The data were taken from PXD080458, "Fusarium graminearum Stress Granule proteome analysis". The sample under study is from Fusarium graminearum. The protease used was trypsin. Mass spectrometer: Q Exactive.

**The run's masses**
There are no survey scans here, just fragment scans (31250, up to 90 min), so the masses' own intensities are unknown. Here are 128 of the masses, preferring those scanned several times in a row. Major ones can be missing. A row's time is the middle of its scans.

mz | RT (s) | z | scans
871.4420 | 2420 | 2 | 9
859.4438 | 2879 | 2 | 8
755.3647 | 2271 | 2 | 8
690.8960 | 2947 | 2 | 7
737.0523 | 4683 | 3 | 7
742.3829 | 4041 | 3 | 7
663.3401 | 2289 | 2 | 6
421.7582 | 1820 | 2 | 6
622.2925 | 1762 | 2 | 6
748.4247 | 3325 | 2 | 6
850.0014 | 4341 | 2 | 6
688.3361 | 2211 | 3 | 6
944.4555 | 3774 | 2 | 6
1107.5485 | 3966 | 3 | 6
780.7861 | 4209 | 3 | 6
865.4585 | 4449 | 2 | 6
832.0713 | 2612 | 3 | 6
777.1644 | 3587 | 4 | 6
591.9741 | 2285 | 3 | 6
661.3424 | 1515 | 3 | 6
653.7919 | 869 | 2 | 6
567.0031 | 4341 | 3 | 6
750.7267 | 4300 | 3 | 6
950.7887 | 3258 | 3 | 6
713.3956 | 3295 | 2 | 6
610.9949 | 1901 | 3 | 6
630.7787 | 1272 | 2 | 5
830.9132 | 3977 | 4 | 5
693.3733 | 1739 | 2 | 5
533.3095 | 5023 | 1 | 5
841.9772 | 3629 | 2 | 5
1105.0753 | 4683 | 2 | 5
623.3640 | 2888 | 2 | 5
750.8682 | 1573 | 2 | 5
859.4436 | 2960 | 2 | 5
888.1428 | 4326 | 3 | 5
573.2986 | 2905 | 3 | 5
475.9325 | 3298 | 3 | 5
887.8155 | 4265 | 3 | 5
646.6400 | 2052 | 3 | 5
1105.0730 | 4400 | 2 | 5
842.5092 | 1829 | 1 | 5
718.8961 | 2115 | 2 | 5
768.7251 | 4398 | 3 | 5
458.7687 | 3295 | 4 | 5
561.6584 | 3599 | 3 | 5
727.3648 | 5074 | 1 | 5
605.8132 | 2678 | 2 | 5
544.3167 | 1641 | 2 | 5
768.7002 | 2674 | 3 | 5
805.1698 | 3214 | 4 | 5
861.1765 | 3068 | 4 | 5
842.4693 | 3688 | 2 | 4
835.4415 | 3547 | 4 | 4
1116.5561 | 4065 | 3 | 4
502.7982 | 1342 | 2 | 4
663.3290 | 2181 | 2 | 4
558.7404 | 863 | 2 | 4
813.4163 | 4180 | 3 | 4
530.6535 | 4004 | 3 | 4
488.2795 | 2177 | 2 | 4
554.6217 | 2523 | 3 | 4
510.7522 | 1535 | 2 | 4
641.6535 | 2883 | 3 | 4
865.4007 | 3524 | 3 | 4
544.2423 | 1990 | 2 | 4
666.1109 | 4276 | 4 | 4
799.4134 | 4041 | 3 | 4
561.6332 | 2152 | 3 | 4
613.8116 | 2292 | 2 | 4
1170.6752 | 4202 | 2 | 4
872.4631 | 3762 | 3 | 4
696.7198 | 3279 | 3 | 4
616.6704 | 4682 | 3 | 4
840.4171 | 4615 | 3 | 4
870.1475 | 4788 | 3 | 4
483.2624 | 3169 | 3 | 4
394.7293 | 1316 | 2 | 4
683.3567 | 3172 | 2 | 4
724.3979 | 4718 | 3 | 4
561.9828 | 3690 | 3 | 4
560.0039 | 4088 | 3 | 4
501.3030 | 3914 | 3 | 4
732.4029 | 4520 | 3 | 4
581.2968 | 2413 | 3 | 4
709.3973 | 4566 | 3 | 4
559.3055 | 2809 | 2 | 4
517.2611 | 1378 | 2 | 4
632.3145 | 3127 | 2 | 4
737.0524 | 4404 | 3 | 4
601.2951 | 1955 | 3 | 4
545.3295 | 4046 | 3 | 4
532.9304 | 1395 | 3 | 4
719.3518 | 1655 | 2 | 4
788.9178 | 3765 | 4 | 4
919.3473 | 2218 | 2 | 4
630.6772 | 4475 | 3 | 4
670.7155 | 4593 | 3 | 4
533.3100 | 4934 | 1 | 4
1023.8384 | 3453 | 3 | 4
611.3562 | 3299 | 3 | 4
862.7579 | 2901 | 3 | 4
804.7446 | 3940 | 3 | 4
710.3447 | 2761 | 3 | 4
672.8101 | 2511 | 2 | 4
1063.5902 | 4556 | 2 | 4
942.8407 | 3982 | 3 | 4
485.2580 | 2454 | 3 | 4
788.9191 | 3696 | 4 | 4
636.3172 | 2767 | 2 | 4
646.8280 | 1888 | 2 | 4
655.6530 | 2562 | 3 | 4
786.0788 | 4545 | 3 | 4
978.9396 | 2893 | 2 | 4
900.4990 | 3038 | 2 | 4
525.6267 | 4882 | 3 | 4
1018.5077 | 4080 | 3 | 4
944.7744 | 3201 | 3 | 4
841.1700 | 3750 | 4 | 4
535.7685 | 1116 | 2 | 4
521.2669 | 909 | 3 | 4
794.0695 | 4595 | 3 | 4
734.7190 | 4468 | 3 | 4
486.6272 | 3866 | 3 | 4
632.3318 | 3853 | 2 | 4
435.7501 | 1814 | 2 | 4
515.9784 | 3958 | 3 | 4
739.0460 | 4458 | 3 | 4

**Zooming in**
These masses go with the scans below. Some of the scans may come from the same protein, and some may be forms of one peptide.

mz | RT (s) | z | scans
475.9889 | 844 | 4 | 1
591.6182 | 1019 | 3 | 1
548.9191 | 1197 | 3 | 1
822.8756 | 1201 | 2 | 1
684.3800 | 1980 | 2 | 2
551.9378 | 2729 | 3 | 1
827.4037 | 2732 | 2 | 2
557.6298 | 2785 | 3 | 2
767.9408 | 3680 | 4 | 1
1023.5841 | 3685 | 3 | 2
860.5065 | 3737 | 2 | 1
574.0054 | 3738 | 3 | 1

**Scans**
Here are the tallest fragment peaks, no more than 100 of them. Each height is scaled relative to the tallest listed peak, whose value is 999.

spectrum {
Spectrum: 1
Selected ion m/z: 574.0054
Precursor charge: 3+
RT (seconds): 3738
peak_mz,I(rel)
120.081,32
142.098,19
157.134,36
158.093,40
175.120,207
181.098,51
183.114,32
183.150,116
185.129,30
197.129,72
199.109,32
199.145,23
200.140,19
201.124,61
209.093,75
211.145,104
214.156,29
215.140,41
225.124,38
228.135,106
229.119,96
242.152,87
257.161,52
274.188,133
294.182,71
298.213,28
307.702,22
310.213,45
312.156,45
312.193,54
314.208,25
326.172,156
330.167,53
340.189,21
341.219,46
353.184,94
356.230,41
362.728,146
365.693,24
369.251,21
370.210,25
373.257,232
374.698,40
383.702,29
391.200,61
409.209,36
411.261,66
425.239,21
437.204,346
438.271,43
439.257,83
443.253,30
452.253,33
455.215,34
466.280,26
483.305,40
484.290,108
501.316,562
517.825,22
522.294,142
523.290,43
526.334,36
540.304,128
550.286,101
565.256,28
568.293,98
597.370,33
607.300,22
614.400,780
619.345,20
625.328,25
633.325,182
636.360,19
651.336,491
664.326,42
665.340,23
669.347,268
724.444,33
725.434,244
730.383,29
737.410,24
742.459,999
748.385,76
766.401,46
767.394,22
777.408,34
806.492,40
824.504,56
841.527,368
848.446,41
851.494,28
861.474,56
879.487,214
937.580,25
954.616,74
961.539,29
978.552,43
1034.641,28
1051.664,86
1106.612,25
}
Identified fragments: 175.120: y1 +R; 274.188: y2 +V; 373.257: y3 +V; 501.316: y4 +Q; 614.400: y5 +L; 307.702: y5^2; 742.459: y6 +Q; 841.527: y7 +V; 954.616: y8 +L; 1051.664: y9 +P; 526.334: y9^2; 340.189: b3 +EPL; 455.215: b4 +D; 669.347: b6 +IT; 766.401: b7 +P; 879.487: b8 +L; 978.552: b9 +V; 1106.612: b10 +Q; 158.093: y1-NH3; 257.161: y2-NH3; 356.230: y3-NH3; 483.305: y4-H2O; 484.290: y4-NH3; 597.370: y5-NH3; 725.434: y6-NH3; 824.504: y7-NH3; 937.580: y8-NH3; 1034.641: y9-NH3; 517.825: y9-NH3^2; 209.093: b2-H2O; 437.204: b4-H2O; 550.286: b5-H2O; 651.336: b6-H2O; 748.385: b7-H2O; 861.474: b8-H2O; 199.109: a2; 312.193: a3; 851.494: a8; 183.150: int. PL-CO; 197.129: int. IT-H2O; 199.145: int. VV; 200.140: int. VQ-CO; 201.124: int. LD-CO; 211.145: int. PL; 214.156: int. QL-CO; 215.140: int. IT; 228.135: int. VQ; 229.119: int. LD; 242.152: int. QL; 310.213: int. PLV; 312.156: int. DIT-H2O; 326.172: int. PLD; 330.167: int. DIT; 341.219: int. LVQ; 370.210: int. QLQ; 411.261: int. TPLV; 438.271: int. PLVQ; 439.257: int. PLDI; 443.253: int. LDIT; 540.304: int. PLDIT
Sequences that fit:
1. EPLDITPLVQLQVVR	99%
Source protein: Ribosomal protein YmL11, mitochondrial (FUG_LOCUS55406, A0A2H3FNG9, Gibberella zeae)

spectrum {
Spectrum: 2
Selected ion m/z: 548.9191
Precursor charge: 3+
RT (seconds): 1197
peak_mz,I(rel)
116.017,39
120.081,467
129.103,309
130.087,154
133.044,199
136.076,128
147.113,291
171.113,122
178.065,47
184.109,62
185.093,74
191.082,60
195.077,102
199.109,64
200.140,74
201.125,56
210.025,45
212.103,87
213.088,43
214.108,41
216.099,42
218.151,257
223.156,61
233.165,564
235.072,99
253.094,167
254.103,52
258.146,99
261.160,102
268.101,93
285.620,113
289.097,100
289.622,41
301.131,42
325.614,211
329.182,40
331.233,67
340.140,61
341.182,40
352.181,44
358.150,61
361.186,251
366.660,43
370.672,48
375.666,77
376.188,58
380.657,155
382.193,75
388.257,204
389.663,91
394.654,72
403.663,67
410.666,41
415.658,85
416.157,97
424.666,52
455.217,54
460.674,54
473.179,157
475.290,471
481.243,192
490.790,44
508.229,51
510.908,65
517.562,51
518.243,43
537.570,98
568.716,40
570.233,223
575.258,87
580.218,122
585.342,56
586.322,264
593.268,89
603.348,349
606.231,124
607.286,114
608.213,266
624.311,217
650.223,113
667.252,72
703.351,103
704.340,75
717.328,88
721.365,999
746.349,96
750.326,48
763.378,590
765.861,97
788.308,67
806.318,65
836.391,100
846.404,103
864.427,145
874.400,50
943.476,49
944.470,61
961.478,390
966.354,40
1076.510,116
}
Identified fragments: 147.113: y1 +K; 218.151: y2 +A; 331.233: y3 +L; 388.257: y4 +G; 475.290: y5 +S; 603.348: y6 +Q; 763.378: y7 +C[+57.0215]; 382.193: y7^2; 864.427: y8 +T; 961.478: y9 +P; 481.243: y9^2; 1076.510: y10 +D; 607.286: y11^2 +H; 717.328: y13^2 +GY; 765.861: y14^2 +P; 510.908: y14^3; 212.103: b2 +NP; 129.103: y1-H2O; 130.087: y1-NH3; 200.140: y2-H2O; 201.125: y2-NH3; 585.342: y6-H2O; 586.322: y6-NH3; 746.349: y7-NH3; 943.476: y9-H2O; 195.077: b2-NH3; 667.252: b6-NH3; 184.109: a2; 258.146: int. SGL; 329.182: int. SGLA; 358.150: int. GYH; 416.157: int. YHD; 473.179: int. GYHD; 570.233: int. PGYHD; 133.044: imm(C(cam)); 136.076: imm(Y)
Sequences that fit:
1. NPGYHDPTC[+57.0215]QSGLAK	99%
Source protein: Ribosomal protein YmL11, mitochondrial (FUG_LOCUS55406, A0A2H3FNG9, Gibberella zeae)

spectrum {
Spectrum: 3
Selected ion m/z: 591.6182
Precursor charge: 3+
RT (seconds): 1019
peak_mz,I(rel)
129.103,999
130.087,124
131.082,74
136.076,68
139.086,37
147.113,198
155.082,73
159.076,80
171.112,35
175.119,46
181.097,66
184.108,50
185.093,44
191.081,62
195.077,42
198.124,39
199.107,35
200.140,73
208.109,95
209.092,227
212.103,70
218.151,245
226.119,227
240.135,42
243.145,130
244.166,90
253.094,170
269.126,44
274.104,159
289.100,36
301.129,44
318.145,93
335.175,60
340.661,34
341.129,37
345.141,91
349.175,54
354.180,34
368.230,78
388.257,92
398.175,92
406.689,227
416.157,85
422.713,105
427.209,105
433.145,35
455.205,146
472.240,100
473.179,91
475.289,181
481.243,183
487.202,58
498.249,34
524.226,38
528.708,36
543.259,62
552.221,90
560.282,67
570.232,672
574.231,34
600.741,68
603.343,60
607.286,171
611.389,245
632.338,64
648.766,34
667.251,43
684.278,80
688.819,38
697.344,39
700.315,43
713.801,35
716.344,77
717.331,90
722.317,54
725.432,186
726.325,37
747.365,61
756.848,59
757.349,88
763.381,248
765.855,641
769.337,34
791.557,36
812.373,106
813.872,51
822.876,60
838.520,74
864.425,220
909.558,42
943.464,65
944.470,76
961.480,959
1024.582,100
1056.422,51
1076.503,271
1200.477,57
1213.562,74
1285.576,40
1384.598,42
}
Compared with scan 2, the neutral mass is about 128.10 Da heavier. The peaks in common include scan 2's y7, y8, y9, y9^2, y10, y11^2, y13^2 and y14^2.
Identified fragments: 147.113: y1 +K; 218.151: y2 +A; 388.257: y4 +GL; 475.289: y5 +S; 603.343: y6 +Q; 763.381: y7 +C[+57.0215]; 864.425: y8 +T; 961.480: y9 +P; 481.243: y9^2; 1076.503: y10 +D; 1213.562: y11 +H; 607.286: y11^2; 688.819: y12^2 +Y; 717.331: y13^2 +G; 765.855: y14^2 +P; 822.876: y15^2 +N; 243.145: b2 +KN; 560.282: b5 +PGY; 697.344: b6 +H; 349.175: b6^2; 812.373: b7 +D; 406.689: b7^2; 813.872: b15^2; 129.103: y1-H2O; 130.087: y1-NH3; 200.140: y2-H2O; 943.464: y9-H2O; 472.240: y9-H2O^2; 756.848: y14-H2O^2; 757.349: y14-NH3^2; 226.119: b2-NH3; 543.259: b5-NH3; 340.661: b6-NH3^2; 398.175: b7-NH3^2; 155.082: int. PG; 171.112: int. GL; 181.097: int. PT-H2O; 184.108: int. NP-CO; 199.107: int. PT; 212.103: int. NP; 253.094: int. HD; 269.126: int. NPG; 301.129: int. YH; 318.145: int. PGY; 416.157: int. YHD; 455.205: int. PGYH; 473.179: int. GYHD; 570.232: int. PGYHD; 574.231: int. PTC[+57.0215]QS; 136.076: imm(Y); 944.470: y9-H2O iso1
Sequences that fit:
1. KNPGYHDPTC[+57.0215]QSGLAK	99%
Source protein: Ribosomal protein YmL11, mitochondrial (FUG_LOCUS55406, A0A2H3FNG9, Gibberella zeae)

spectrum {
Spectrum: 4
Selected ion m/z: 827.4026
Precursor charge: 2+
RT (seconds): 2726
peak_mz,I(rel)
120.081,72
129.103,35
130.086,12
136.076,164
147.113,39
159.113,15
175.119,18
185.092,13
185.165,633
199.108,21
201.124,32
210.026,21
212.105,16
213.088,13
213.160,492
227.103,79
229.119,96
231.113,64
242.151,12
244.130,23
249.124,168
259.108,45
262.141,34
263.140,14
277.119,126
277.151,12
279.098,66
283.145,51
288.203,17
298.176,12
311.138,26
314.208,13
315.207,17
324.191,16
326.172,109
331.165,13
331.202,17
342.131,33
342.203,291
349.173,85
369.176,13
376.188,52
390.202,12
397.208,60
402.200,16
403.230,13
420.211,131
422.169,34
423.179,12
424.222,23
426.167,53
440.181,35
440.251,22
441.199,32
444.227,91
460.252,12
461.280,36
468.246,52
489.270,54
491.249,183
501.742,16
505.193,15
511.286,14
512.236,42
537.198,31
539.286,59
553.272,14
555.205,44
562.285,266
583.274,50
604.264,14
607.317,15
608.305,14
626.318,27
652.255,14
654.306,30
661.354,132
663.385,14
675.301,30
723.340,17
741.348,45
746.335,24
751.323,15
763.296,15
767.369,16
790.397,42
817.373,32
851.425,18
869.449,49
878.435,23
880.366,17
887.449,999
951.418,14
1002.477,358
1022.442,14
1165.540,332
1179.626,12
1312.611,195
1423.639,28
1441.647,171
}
Identified fragments: 147.113: y1 +K; 262.141: y2 +D; 349.173: y3 +S; 420.211: y4 +A; 491.249: y5 +A; 562.285: y6 +A; 661.354: y7 +V; 790.397: y8 +E; 887.449: y9 +P; 444.227: y9^2; 1002.477: y10 +D; 501.742: y10^2; 1165.540: y11 +Y; 583.274: y11^2; 1312.611: y12 +F; 1441.647: y13 +E; 213.160: b2 +LV; 342.203: b3 +E; 489.270: b4 +F; 767.369: b6 +YD; 129.103: y1-H2O; 130.086: y1-NH3; 244.130: y2-H2O; 331.165: y3-H2O; 402.200: y4-H2O; 1423.639: y13-H2O; 324.191: b3-H2O; 185.165: a2; 314.208: a3; 461.280: a4; 185.092: int. DP-CO; 199.108: int. PE-CO; 201.124: int. VE-CO; 213.088: int. DP; 227.103: int. PE; 229.119: int. VE; 242.151: int. VAA; 249.124: int. EF-CO; 259.108: int. EF-H2O; 277.119: int. EF; 279.098: int. YD; 283.145: int. FY-CO; 311.138: int. FY; 326.172: int. PEV; 342.131: int. DPE; 376.188: int. VEF; 397.208: int. PEVA; 422.169: int. EFY-H2O; 426.167: int. FYD; 440.181: int. EFY; 441.199: int. DPEV; 468.246: int. PEVAA; 505.193: int. YDPE; 539.286: int. PEVAAA; 120.081: imm(F); 136.076: imm(Y)
Sequences that fit:
1. LVEFYDPEVAAASDK	99%
Source protein: Ribosomal protein YmL11, mitochondrial (FUG_LOCUS55406, A0A2H3FNG9, Gibberella zeae)

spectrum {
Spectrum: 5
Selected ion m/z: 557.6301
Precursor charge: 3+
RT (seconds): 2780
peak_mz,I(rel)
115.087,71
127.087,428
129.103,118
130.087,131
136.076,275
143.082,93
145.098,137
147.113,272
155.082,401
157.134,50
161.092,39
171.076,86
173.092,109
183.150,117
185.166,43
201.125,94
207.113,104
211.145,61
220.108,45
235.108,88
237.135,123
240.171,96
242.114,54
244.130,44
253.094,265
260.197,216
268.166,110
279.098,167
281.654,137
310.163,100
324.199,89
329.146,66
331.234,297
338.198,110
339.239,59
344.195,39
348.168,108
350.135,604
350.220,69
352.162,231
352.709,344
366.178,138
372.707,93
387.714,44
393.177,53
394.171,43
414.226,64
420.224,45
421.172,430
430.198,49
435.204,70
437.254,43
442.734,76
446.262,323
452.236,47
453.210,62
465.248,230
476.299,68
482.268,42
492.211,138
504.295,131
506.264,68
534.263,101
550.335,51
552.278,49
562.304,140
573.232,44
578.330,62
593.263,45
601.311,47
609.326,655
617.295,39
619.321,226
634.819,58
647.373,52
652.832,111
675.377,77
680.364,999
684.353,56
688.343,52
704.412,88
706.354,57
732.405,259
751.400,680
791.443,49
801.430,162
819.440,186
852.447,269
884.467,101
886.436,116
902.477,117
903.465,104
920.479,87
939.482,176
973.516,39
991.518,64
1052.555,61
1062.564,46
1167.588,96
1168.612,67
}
Identified fragments: 147.113: y1 +K; 260.197: y2 +I; 331.234: y3 +A; 446.262: y4 +D; 609.326: y5 +Y; 680.364: y6 +A; 751.400: y7 +A; 852.447: y8 +T; 939.482: y9 +S; 1167.588: y11 +DL; 652.832: y12^2 +H; 155.082: b2 +GP; 268.166: b3 +I; 504.295: b5 +VH; 619.321: b6 +D; 310.163: b6^2; 732.405: b7 +L; 819.440: b8 +S; 920.479: b9 +T; 991.518: b10 +A; 1062.564: b11 +A; 706.354: b14^2 +YDA; 129.103: y1-H2O; 130.087: y1-NH3; 601.311: b6-H2O; 801.430: b8-H2O; 902.477: b9-H2O; 973.516: b10-H2O; 127.087: a2; 240.171: a3; 476.299: a5; 704.412: a7; 791.443: a8; 115.087: int. AA-CO; 143.082: int. AA; 145.098: int. TA-CO; 173.092: int. TA; 183.150: int. PI-CO; 201.125: int. LS; 207.113: int. AY-CO; 211.145: int. PI; 235.108: int. AY; 237.135: int. VH; 244.130: int. TAA; 253.094: int. HD; 279.098: int. YD; 350.135: int. AYD; 350.220: int. IVH; 352.162: int. VHD; 366.178: int. HDL; 421.172: int. AAYD; 453.210: int. HDLS; 465.248: int. IVHD; 562.304: int. PIVHD; 136.076: imm(Y)
Sequences that fit:
1. GPIVHDLSTAAYDAIK	99%
Source protein: Ribosomal protein YmL11, mitochondrial (FUG_LOCUS55406, A0A2H3FNG9, Gibberella zeae)

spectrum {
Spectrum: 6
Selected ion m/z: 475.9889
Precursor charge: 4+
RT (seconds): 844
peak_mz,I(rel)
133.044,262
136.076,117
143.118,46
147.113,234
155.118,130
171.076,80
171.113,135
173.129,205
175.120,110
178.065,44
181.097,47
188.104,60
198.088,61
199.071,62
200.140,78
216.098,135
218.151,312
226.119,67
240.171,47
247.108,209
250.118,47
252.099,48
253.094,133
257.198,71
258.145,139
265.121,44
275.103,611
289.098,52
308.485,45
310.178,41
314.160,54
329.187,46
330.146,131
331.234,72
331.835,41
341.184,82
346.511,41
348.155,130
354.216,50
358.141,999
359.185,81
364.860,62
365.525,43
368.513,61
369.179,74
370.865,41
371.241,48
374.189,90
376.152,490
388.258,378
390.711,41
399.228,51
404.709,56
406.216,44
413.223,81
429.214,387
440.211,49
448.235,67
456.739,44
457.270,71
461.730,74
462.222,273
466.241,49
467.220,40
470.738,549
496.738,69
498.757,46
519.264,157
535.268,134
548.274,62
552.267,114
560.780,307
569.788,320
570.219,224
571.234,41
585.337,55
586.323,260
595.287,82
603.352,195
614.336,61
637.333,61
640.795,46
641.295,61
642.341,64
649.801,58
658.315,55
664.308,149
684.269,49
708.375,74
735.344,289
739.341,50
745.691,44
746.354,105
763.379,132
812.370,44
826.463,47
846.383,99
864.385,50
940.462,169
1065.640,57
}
Relative to scan 3, the neutral mass is about 128.09 Da heavier. The peaks in common include scan 3's y1, y2, y4, y6 and y7. Moved by the same mass, divided by the ion's charge: scan 3's b2 to 371.241 (b3 here), b6^2 to 413.223 (b7^2 here), b7 to 940.462 (b8 here), b7^2 to 470.738 (b8^2 here).
Identified fragments: 147.113: y1 +K; 218.151: y2 +A; 331.234: y3 +L; 388.258: y4 +G; 603.352: y6 +QS; 763.379: y7 +C[+57.0215]; 257.198: b2 +KK; 371.241: b3 +N; 413.223: b7^2; 940.462: b8 +D; 470.738: b8^2; 314.160: b8^3; 519.264: b9^2 +P; 346.511: b9^3; 569.788: b10^2 +T; 649.801: b11^2 +C[+57.0215]; 200.140: y2-H2O; 585.337: y6-H2O; 586.323: y6-NH3; 746.354: y7-NH3; 240.171: b2-NH3; 354.216: b3-NH3; 404.709: b7-NH3^2; 461.730: b8-H2O^2; 462.222: b8-NH3^2; 560.780: b10-H2O^2; 640.795: b11-H2O^2; 641.295: b11-NH3^2; 258.145: int. SGL; 133.044: imm(C(cam)); 136.076: imm(Y)
Sequences that fit:
1. KKNPGYHDPTC[+57.0215]QSGLAK	99%
Source protein: Ribosomal protein YmL11, mitochondrial (FUG_LOCUS55406, A0A2H3FNG9, Gibberella zeae)

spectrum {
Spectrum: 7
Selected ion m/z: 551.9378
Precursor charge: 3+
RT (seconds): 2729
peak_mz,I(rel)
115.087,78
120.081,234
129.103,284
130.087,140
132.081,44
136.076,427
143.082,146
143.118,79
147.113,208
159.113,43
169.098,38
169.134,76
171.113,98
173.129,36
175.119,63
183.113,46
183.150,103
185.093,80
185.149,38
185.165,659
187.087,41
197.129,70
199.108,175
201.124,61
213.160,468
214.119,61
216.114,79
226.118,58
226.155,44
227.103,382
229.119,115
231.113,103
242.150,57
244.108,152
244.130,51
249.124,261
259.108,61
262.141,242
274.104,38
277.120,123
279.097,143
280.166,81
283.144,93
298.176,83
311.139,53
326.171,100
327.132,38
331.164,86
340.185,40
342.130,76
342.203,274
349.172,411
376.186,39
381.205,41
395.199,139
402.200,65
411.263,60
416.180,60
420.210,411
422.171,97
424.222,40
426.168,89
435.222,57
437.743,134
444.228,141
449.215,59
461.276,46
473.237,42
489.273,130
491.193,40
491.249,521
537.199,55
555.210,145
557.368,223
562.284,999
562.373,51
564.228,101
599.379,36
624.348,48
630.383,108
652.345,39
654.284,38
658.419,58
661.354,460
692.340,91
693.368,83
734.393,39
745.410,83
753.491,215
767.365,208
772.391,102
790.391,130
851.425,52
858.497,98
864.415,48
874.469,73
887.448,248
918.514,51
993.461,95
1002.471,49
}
Same neutral mass as scan 4, in a different charge state and at about the same time. The peaks in common include scan 4's y4, y5, y6, y7, y8, y9, y9^2 and y10.
Identified fragments: 147.113: y1 +K; 262.141: y2 +D; 349.172: y3 +S; 420.210: y4 +A; 491.249: y5 +A; 562.284: y6 +A; 661.354: y7 +V; 790.391: y8 +E; 887.448: y9 +P; 444.228: y9^2; 1002.471: y10 +D; 213.160: b2 +LV; 342.203: b3 +E; 489.273: b4 +F; 767.365: b6 +YD; 864.415: b7 +P; 993.461: b8 +E; 129.103: y1-H2O; 130.087: y1-NH3; 244.130: y2-H2O; 331.164: y3-H2O; 402.200: y4-H2O; 473.237: y5-H2O; 772.391: y8-H2O; 435.222: y9-H2O^2; 185.165: a2; 461.276: a4; 115.087: int. AA-CO; 143.082: int. AA; 143.118: int. VA-CO; 171.113: int. VA; 199.108: int. PE-CO; 201.124: int. VE-CO; 214.119: int. AAA; 227.103: int. PE; 229.119: int. VE; 242.150: int. VAA; 249.124: int. EF-CO; 259.108: int. EF-H2O; 274.104: int. ASD; 277.120: int. EF; 279.097: int. YD; 283.144: int. FY-CO; 311.139: int. FY; 326.171: int. PEV; 342.130: int. DPE; 376.186: int. VEF; 426.168: int. FYD; 555.210: int. EFYD; 120.081: imm(F); 136.076: imm(Y)
Sequences that fit:
1. LVEFYDPEVAAASDK	99%
Source protein: Ribosomal protein YmL11, mitochondrial (FUG_LOCUS55406, A0A2H3FNG9, Gibberella zeae)

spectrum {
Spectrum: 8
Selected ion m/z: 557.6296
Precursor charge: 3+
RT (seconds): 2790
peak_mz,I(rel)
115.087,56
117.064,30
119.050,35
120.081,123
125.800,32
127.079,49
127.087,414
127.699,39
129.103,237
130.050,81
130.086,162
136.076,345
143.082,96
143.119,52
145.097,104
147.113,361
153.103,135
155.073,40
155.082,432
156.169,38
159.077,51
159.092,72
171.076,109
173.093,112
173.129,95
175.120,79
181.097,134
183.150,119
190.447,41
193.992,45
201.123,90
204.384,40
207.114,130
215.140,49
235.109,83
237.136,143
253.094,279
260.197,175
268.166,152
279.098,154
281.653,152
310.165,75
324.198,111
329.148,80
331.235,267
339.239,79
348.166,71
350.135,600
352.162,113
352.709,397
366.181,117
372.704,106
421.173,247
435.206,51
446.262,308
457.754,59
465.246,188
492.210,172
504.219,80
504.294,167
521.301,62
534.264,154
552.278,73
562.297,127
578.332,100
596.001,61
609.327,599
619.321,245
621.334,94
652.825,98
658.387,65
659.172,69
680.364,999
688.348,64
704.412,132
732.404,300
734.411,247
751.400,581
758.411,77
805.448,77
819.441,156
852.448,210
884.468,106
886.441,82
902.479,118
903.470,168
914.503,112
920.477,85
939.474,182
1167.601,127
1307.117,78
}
Same precursor as scan 5 and at about the same time. The peaks in common include scan 5's y4, y5, y6, y7, y8, y9, y11 and y12^2.
Identified fragments: 147.113: y1 +K; 260.197: y2 +I; 331.235: y3 +A; 446.262: y4 +D; 609.327: y5 +Y; 680.364: y6 +A; 751.400: y7 +A; 852.448: y8 +T; 939.474: y9 +S; 1167.601: y11 +DL; 652.825: y12^2 +H; 155.082: b2 +GP; 268.166: b3 +I; 504.294: b5 +VH; 619.321: b6 +D; 310.165: b6^2; 732.404: b7 +L; 819.441: b8 +S; 920.477: b9 +T; 129.103: y1-H2O; 130.086: y1-NH3; 902.479: b9-H2O; 127.087: a2; 704.412: a7; 115.087: int. AA-CO; 143.082: int. AA; 145.097: int. TA-CO; 173.093: int. TA; 173.129: int. LS-CO; 201.123: int. LS; 207.114: int. AY-CO; 235.109: int. AY; 237.136: int. VH; 253.094: int. HD; 279.098: int. YD; 350.135: int. AYD; 352.162: int. VHD; 366.181: int. HDL; 421.173: int. AAYD; 465.246: int. IVHD; 562.297: int. PIVHD; 136.076: imm(Y)
Sequences that fit:
1. GPIVHDLSTAAYDAIK	99%
Source protein: Ribosomal protein YmL11, mitochondrial (FUG_LOCUS55406, A0A2H3FNG9, Gibberella zeae)

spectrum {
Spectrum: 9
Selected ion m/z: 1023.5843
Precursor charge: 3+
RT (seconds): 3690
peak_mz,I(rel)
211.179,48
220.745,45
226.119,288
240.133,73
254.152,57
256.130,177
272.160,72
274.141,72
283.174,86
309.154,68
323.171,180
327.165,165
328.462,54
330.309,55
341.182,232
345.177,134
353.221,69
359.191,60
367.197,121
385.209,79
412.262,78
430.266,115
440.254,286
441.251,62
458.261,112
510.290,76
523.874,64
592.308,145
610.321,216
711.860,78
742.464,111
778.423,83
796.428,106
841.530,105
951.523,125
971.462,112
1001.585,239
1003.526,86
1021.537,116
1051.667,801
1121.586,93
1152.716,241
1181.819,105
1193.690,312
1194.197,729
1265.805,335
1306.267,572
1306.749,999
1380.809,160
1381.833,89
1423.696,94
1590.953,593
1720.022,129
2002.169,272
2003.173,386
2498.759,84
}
Against scan 1, the neutral mass is about 1348.74 Da heavier. Shared peaks include that scan's y6, y7 and y9.
Identified fragments: 742.464: y6; 841.530: y7 +V; 1051.667: y9 +PL; 1152.716: y10 +T; 1265.805: y11 +I; 1380.809: y12 +D; 1590.953: y14 +PL; 1720.022: y15 +E; 2002.169: y18 +PGK; 1001.585: y18^2; 1193.690: y22^2; 1306.267: y24^2 +PQ; 272.160: b3 +ALS; 359.191: b4 +S; 458.261: b5 +V; 254.152: b3-H2O; 341.182: b4-H2O; 440.254: b5-H2O; 430.266: a5; 226.119: int. PQ; 256.130: int. SSV-H2O; 274.141: int. SSV; 283.174: int. PGK; 323.171: int. PQP; 385.209: int. PSSL; 610.321: int. PQPSSL; 1194.197: y22^2 iso1; 2003.173: y18 iso1
Sequences that fit:
1. ALSSVPQPSSLPGKEPLDITPLVQLQVVR	90%
Source protein: Ribosomal protein YmL11, mitochondrial (FUG_LOCUS55406, A0A2H3FNG9, Gibberella zeae)

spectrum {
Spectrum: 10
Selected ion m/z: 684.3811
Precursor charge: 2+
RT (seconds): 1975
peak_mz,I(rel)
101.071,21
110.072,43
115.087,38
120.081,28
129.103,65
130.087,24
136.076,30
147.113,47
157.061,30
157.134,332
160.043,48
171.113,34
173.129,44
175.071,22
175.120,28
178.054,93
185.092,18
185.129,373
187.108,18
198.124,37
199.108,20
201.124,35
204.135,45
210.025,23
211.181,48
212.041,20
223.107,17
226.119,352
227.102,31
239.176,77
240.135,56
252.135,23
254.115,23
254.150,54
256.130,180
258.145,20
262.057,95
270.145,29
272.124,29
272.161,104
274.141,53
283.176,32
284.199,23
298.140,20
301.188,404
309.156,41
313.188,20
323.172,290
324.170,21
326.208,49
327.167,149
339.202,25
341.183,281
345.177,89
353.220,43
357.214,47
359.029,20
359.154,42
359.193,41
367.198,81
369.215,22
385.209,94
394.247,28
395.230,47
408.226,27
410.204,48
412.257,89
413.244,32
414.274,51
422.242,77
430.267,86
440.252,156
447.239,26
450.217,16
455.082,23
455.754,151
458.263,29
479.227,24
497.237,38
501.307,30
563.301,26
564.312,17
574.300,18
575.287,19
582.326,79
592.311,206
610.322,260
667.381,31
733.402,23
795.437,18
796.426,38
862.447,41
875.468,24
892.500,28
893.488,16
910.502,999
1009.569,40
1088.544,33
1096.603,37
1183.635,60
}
Compared with scan 9, the neutral mass is about 1700.98 Da lighter. Recurring here: scan 9's b3, b4 and b5. Shifted by that mass: scan 9's y18 to 301.188 (y3 here).
Identified fragments: 147.113: y1 +K; 204.135: y2 +G; 301.188: y3 +P; 414.274: y4 +L; 501.307: y5 +S; 910.502: y9; 455.754: y9^2; 1009.569: y10 +V; 1096.603: y11 +S; 1183.635: y12 +S; 185.129: b2 +AL; 272.161: b3 +S; 359.193: b4 +S; 458.263: b5 +V; 129.103: y1-H2O; 130.087: y1-NH3; 187.108: y2-NH3; 283.176: y3-H2O; 667.381: y7-H2O; 795.437: y8-H2O; 796.426: y8-NH3; 892.500: y9-H2O; 447.239: y9-NH3^2; 254.150: b3-H2O; 341.183: b4-H2O; 440.252: b5-H2O; 157.134: a2; 430.267: a5; 157.061: int. SS-H2O; 173.129: int. LS-CO; 175.071: int. SS; 185.092: int. PS; 198.124: int. PQ-CO; 201.124: int. LS; 226.119: int. PQ; 254.115: int. PSS-H2O; 256.130: int. SSV-H2O; 272.124: int. PSS; 274.141: int. SSV; 323.172: int. PQP; 385.209: int. PSSL; 410.204: int. PQPS; 422.242: int. VPQP; 497.237: int. PQPSS; 610.322: int. PQPSSL; 101.071: imm(Q)
Sequences that fit:
1. ALSSVPQPSSLPGK	99%
Source protein: Ribosomal protein YmL11, mitochondrial (FUG_LOCUS55406, A0A2H3FNG9, Gibberella zeae)

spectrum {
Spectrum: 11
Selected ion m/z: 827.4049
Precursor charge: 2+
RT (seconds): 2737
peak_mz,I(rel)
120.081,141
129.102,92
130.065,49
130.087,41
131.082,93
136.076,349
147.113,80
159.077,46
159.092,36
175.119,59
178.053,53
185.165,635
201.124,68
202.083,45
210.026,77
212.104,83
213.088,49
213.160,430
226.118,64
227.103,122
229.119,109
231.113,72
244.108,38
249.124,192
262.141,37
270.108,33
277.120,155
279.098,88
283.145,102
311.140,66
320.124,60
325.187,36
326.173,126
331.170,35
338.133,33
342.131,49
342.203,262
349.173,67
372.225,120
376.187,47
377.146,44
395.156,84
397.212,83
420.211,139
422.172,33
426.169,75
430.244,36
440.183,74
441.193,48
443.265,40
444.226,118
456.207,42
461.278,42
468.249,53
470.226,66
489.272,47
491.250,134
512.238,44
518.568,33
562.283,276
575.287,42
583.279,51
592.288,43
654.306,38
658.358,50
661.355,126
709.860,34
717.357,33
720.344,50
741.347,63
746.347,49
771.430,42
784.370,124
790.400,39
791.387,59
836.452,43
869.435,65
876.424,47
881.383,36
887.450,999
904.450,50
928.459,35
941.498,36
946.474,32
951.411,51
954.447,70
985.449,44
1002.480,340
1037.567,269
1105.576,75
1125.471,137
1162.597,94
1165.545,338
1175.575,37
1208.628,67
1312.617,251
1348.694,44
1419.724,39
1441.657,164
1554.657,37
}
Same neutral mass as scan 7, at another charge and at about the same time. Shared peaks include scan 7's y4, y5, y6, y7, y8, y9, y9^2 and y10.
Identified fragments: 147.113: y1 +K; 262.141: y2 +D; 349.173: y3 +S; 420.211: y4 +A; 491.250: y5 +A; 562.283: y6 +A; 661.355: y7 +V; 790.400: y8 +E; 887.450: y9 +P; 444.226: y9^2; 1002.480: y10 +D; 1165.545: y11 +Y; 583.279: y11^2; 1312.617: y12 +F; 1441.657: y13 +E; 213.160: b2 +LV; 342.203: b3 +E; 489.272: b4 +F; 129.102: y1-H2O; 130.087: y1-NH3; 869.435: y9-H2O; 985.449: y10-NH3; 185.165: a2; 461.278: a4; 131.082: int. AS-CO; 159.077: int. AS; 201.124: int. VE-CO; 213.088: int. DP; 227.103: int. PE; 229.119: int. VE; 249.124: int. EF-CO; 277.120: int. EF; 279.098: int. YD; 283.145: int. FY-CO; 311.140: int. FY; 326.173: int. PEV; 342.131: int. DPE; 376.187: int. VEF; 397.212: int. PEVA; 422.172: int. EFY-H2O; 426.169: int. FYD; 440.183: int. EFY; 468.249: int. PEVAA; 120.081: imm(F); 136.076: imm(Y)
Sequences that fit:
1. LVEFYDPEVAAASDK	99%
Source protein: Ribosomal protein YmL11, mitochondrial (FUG_LOCUS55406, A0A2H3FNG9, Gibberella zeae)

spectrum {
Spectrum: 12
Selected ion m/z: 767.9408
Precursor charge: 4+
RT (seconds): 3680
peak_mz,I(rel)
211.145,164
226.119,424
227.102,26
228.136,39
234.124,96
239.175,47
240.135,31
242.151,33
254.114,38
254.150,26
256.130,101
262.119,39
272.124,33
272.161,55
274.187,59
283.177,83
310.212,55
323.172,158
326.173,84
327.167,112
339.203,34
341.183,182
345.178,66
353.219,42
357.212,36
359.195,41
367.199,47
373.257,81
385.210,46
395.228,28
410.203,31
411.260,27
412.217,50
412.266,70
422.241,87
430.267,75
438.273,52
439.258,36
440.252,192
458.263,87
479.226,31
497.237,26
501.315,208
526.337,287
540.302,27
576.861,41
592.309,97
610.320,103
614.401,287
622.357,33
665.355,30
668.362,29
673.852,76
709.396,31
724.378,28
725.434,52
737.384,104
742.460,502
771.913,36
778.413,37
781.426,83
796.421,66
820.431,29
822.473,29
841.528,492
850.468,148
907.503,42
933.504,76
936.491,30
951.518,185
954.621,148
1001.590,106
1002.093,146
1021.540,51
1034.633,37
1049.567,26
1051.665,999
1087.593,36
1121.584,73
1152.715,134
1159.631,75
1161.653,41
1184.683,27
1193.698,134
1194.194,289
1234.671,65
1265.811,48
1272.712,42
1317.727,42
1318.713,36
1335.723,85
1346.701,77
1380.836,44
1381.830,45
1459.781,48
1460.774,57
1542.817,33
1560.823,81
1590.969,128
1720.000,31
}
Same neutral mass as scan 9, at another charge and at about the same time. Recurring here: that scan's y9, y10, y11, y12, y14, y15, y18^2 and y22^2.
Identified fragments: 274.187: y2 +VR; 373.257: y3 +V; 501.315: y4 +Q; 614.401: y5 +L; 742.460: y6 +Q; 841.528: y7 +V; 954.621: y8 +L; 1051.665: y9 +P; 526.337: y9^2; 1152.715: y10 +T; 576.861: y10^2; 1265.811: y11 +I; 1380.836: y12 +D; 1590.969: y14 +PL; 1720.000: y15 +E; 1001.590: y18^2 +PGK; 1193.698: y22^2; 272.161: b3 +ALS; 359.195: b4 +S; 458.263: b5 +V; 725.434: y6-NH3; 1034.633: y9-NH3; 1184.683: y22-H2O^2; 254.150: b3-H2O; 341.183: b4-H2O; 440.252: b5-H2O; 665.355: b7-H2O; 936.491: b10-H2O; 1049.567: b11-H2O; 1460.774: b15-H2O; 430.267: a5; 211.145: int. LP; 226.119: int. PQ; 227.102: int. EP; 228.136: int. VQ; 242.151: int. QL; 254.114: int. PSS-H2O; 272.124: int. PSS; 283.177: int. PGK; 310.212: int. PLV; 323.172: int. PQP; 326.173: int. PLD; 385.210: int. PSSL; 410.203: int. PQPS; 411.260: int. TPLV; 422.241: int. VPQP; 438.273: int. PLVQ; 439.258: int. PLDI; 497.237: int. PQPSS; 540.302: int. PLDIT; 610.320: int. PQPSSL; 622.357: int. PGKEPL; 1002.093: y18^2 iso1; 1194.194: y22^2 iso1; 1381.830: y12 iso1
Sequences that fit:
1. ALSSVPQPSSLPGKEPLDITPLVQLQVVR	99%
Source protein: Ribosomal protein YmL11, mitochondrial (FUG_LOCUS55406, A0A2H3FNG9, Gibberella zeae)

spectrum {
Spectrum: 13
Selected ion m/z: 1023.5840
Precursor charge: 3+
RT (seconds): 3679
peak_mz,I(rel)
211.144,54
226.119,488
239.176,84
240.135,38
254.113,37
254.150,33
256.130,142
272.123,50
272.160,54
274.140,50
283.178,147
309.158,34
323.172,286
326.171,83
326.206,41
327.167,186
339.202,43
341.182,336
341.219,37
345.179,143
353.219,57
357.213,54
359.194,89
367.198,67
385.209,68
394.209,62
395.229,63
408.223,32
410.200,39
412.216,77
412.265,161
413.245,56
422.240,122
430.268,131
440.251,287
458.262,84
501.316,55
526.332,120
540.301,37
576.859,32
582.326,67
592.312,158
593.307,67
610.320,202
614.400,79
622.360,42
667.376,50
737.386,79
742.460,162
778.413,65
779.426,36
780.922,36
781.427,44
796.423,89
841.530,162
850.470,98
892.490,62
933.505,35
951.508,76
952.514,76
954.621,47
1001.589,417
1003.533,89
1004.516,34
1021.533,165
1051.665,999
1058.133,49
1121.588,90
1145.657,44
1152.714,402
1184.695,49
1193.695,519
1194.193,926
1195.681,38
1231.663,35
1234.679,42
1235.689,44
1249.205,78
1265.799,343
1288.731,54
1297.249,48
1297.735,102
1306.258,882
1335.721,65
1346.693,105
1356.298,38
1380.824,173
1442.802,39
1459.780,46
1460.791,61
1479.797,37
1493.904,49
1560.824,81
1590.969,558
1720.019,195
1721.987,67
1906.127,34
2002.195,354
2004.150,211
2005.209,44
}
The same precursor as scan 9 and at about the same time. Shared peaks include that scan's y11, y12, y14, y15, y18, y18^2, y22^2 and y24^2.
Identified fragments: 501.316: y4; 614.400: y5 +L; 742.460: y6 +Q; 841.530: y7 +V; 954.621: y8 +L; 1051.665: y9 +P; 526.332: y9^2; 1152.714: y10 +T; 576.859: y10^2; 1265.799: y11 +I; 1380.824: y12 +D; 1493.904: y13 +L; 1590.969: y14 +P; 1720.019: y15 +E; 2002.195: y18 +PGK; 1001.589: y18^2; 1058.133: y19^2 +L; 1193.695: y22^2 +PSS; 1306.258: y24^2 +PQ; 1442.802: y27^2 +SSV; 272.160: b3 +ALS; 359.194: b4 +S; 458.262: b5 +V; 1184.695: y22-H2O^2; 1249.205: y23-NH3^2; 1297.249: y24-H2O^2; 1297.735: y24-NH3^2; 254.150: b3-H2O; 341.182: b4-H2O; 440.251: b5-H2O; 1460.791: b15-H2O; 779.426: b16-H2O^2; 430.268: a5; 211.144: int. LP; 226.119: int. PQ; 254.113: int. PSS-H2O; 256.130: int. SSV-H2O; 272.123: int. PSS; 274.140: int. SSV; 283.178: int. PGK; 323.172: int. PQP; 326.171: int. PLD; 341.219: int. LVQ; 385.209: int. PSSL; 422.240: int. VPQP; 540.301: int. PLDIT; 610.320: int. PQPSSL; 622.360: int. PGKEPL; 1194.193: y22^2 iso1
Sequences that fit:
1. ALSSVPQPSSLPGKEPLDITPLVQLQVVR	99%
Source protein: Ribosomal protein YmL11, mitochondrial (FUG_LOCUS55406, A0A2H3FNG9, Gibberella zeae)

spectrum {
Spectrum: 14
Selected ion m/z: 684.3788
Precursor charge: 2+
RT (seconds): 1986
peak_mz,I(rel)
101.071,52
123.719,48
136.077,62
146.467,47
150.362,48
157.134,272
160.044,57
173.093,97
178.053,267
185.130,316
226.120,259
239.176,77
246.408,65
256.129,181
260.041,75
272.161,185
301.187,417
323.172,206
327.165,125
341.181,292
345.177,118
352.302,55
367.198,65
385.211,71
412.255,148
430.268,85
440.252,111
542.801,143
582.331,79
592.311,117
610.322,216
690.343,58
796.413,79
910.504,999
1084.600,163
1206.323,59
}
The same precursor as scan 10 and at about the same time. Recurring here: that scan's b2, b3, y3 and y9.
Identified fragments: 301.187: y3 +PGK; 910.504: y9; 592.311: y12^2 +SSV; 185.130: b2 +AL; 272.161: b3 +S; 796.413: y8-NH3; 341.181: b4-H2O; 440.252: b5-H2O; 157.134: a2; 226.120: int. PQ; 323.172: int. PQP; 385.211: int. PSSL; 610.322: int. PQPSSL; 101.071: imm(Q)
Sequences that fit:
1. ALSSVPQPSSLPGK	90%
Source protein: Ribosomal protein YmL11, mitochondrial (FUG_LOCUS55406, A0A2H3FNG9, Gibberella zeae)

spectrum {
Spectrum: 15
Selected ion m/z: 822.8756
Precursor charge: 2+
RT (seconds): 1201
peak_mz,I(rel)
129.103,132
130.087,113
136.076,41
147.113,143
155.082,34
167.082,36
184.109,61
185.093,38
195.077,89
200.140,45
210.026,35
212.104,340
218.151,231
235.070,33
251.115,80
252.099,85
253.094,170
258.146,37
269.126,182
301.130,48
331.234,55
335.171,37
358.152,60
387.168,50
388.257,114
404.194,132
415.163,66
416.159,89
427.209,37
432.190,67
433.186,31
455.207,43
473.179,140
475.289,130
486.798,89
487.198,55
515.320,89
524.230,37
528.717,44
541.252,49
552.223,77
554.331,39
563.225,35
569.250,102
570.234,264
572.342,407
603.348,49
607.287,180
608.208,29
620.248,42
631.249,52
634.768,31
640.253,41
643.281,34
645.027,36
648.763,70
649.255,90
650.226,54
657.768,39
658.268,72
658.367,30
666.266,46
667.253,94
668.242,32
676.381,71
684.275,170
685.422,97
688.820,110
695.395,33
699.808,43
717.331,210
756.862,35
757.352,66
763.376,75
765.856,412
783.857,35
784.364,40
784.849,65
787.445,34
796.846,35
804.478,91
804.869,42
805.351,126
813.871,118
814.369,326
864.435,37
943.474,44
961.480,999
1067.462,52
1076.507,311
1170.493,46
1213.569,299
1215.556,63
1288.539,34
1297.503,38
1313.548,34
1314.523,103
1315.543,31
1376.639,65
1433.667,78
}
The same neutral mass as scan 2, in a different charge state and at about the same time. The peaks in common include scan 2's y6, y7, y8, y9, y10, y11^2, y13^2 and y14^2.
Identified fragments: 147.113: y1 +K; 218.151: y2 +A; 331.234: y3 +L; 388.257: y4 +G; 475.289: y5 +S; 603.348: y6 +Q; 763.376: y7 +C[+57.0215]; 864.435: y8 +T; 961.480: y9 +P; 1076.507: y10 +D; 1213.569: y11 +H; 607.287: y11^2; 1376.639: y12 +Y; 688.820: y12^2; 717.331: y13^2 +G; 765.856: y14^2 +P; 212.104: b2 +NP; 269.126: b3 +G; 432.190: b4 +Y; 569.250: b5 +H; 684.275: b6 +D; 1314.523: b12; 657.768: b12^2; 129.103: y1-H2O; 130.087: y1-NH3; 200.140: y2-H2O; 943.474: y9-H2O; 195.077: b2-NH3; 251.115: b3-H2O; 252.099: b3-NH3; 415.163: b4-NH3; 552.223: b5-NH3; 666.266: b6-H2O; 667.253: b6-NH3; 620.248: b11-H2O^2; 1297.503: b12-NH3; 648.763: b12-H2O^2; 649.255: b12-NH3^2; 184.109: a2; 404.194: a4; 541.252: a5; 813.871: precursor-H2O^2; 814.369: precursor-NH3^2; 155.082: int. PG; 253.094: int. HD; 258.146: int. SGL; 301.130: int. YH; 358.152: int. GYH; 416.159: int. YHD; 455.207: int. PGYH; 473.179: int. GYHD; 487.198: int. PTC[+57.0215]Q; 570.234: int. PGYHD; 631.249: int. PTC[+57.0215]QSG; 136.076: imm(Y)
Sequences that fit:
1. NPGYHDPTC[+57.0215]QSGLAK	99%
Source protein: Ribosomal protein YmL11, mitochondrial (FUG_LOCUS55406, A0A2H3FNG9, Gibberella zeae)

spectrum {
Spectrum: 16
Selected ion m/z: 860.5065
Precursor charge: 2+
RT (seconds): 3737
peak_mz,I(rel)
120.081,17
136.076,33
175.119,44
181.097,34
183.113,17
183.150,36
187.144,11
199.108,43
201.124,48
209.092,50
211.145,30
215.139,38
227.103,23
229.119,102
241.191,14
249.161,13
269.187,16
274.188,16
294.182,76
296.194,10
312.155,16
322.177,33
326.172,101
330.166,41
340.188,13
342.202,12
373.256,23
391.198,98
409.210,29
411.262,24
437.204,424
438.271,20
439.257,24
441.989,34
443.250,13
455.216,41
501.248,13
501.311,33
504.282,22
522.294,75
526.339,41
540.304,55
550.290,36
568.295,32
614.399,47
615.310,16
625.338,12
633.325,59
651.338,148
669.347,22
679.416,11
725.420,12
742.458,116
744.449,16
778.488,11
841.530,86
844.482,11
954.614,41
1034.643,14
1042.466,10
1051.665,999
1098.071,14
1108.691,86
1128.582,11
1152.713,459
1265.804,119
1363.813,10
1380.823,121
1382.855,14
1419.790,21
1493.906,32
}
Same neutral mass as scan 1, in a different charge state and at about the same time. Shared peaks include scan 1's y3, y4, y5, y6, y7, y8, y9 and y9^2.
Identified fragments: 175.119: y1 +R; 274.188: y2 +V; 373.256: y3 +V; 501.311: y4 +Q; 614.399: y5 +L; 742.458: y6 +Q; 841.530: y7 +V; 954.614: y8 +L; 1051.665: y9 +P; 526.339: y9^2; 1152.713: y10 +T; 1265.804: y11 +I; 1380.823: y12 +D; 1493.906: y13 +L; 227.103: b2 +EP; 340.188: b3 +L; 455.216: b4 +D; 568.295: b5 +I; 669.347: b6 +T; 1034.643: y9-NH3; 209.092: b2-H2O; 322.177: b3-H2O; 437.204: b4-H2O; 550.290: b5-H2O; 651.338: b6-H2O; 199.108: a2; 540.304: a5; 183.150: int. PL-CO; 187.144: int. IT-CO; 201.124: int. LD-CO; 211.145: int. PL; 215.139: int. IT; 229.119: int. LD; 312.155: int. DIT-H2O; 326.172: int. PLD; 330.166: int. DIT; 342.202: int. LDI; 411.262: int. TPLV; 438.271: int. PLVQ; 439.257: int. PLDI; 443.250: int. LDIT; 679.416: int. PLVQLQ
Sequences that fit:
1. EPLDITPLVQLQVVR	99%
Source protein: Ribosomal protein YmL11, mitochondrial (FUG_LOCUS55406, A0A2H3FNG9, Gibberella zeae)

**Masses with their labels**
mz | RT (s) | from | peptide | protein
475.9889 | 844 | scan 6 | KKNPGYHDPTC[+57.0215]QSGLAK | Ribosomal protein YmL11, mitochondrial (A0A2H3FNG9)
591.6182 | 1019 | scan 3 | KNPGYHDPTC[+57.0215]QSGLAK | Ribosomal protein YmL11, mitochondrial (A0A2H3FNG9)
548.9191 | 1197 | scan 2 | NPGYHDPTC[+57.0215]QSGLAK | Ribosomal protein YmL11, mitochondrial (A0A2H3FNG9)
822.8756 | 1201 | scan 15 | NPGYHDPTC[+57.0215]QSGLAK | Ribosomal protein YmL11, mitochondrial (A0A2H3FNG9)
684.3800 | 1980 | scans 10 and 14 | ALSSVPQPSSLPGK | Ribosomal protein YmL11, mitochondrial (A0A2H3FNG9)
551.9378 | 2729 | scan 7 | LVEFYDPEVAAASDK | Ribosomal protein YmL11, mitochondrial (A0A2H3FNG9)
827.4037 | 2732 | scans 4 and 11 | LVEFYDPEVAAASDK | Ribosomal protein YmL11, mitochondrial (A0A2H3FNG9)
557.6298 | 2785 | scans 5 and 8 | GPIVHDLSTAAYDAIK | Ribosomal protein YmL11, mitochondrial (A0A2H3FNG9)
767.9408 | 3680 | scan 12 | ALSSVPQPSSLPGKEPLDITPLVQLQVVR | Ribosomal protein YmL11, mitochondrial (A0A2H3FNG9)
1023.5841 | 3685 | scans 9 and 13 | ALSSVPQPSSLPGKEPLDITPLVQLQVVR | Ribosomal protein YmL11, mitochondrial (A0A2H3FNG9)
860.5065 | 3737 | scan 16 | EPLDITPLVQLQVVR | Ribosomal protein YmL11, mitochondrial (A0A2H3FNG9)
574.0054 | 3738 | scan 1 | EPLDITPLVQLQVVR | Ribosomal protein YmL11, mitochondrial (A0A2H3FNG9)

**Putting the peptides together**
- Scans 1, 2, 3, 4, 5, 6, 7, 8, 9, 10, 11, 12, 13, 14, 15 and 16: 8 peptides of Ribosomal protein YmL11, mitochondrial (FUG_LOCUS55406, A0A2H3FNG9, Gibberella zeae). These scans cover residues 109-137, 147-161, 168-183 and 237-253 of its 333 residues.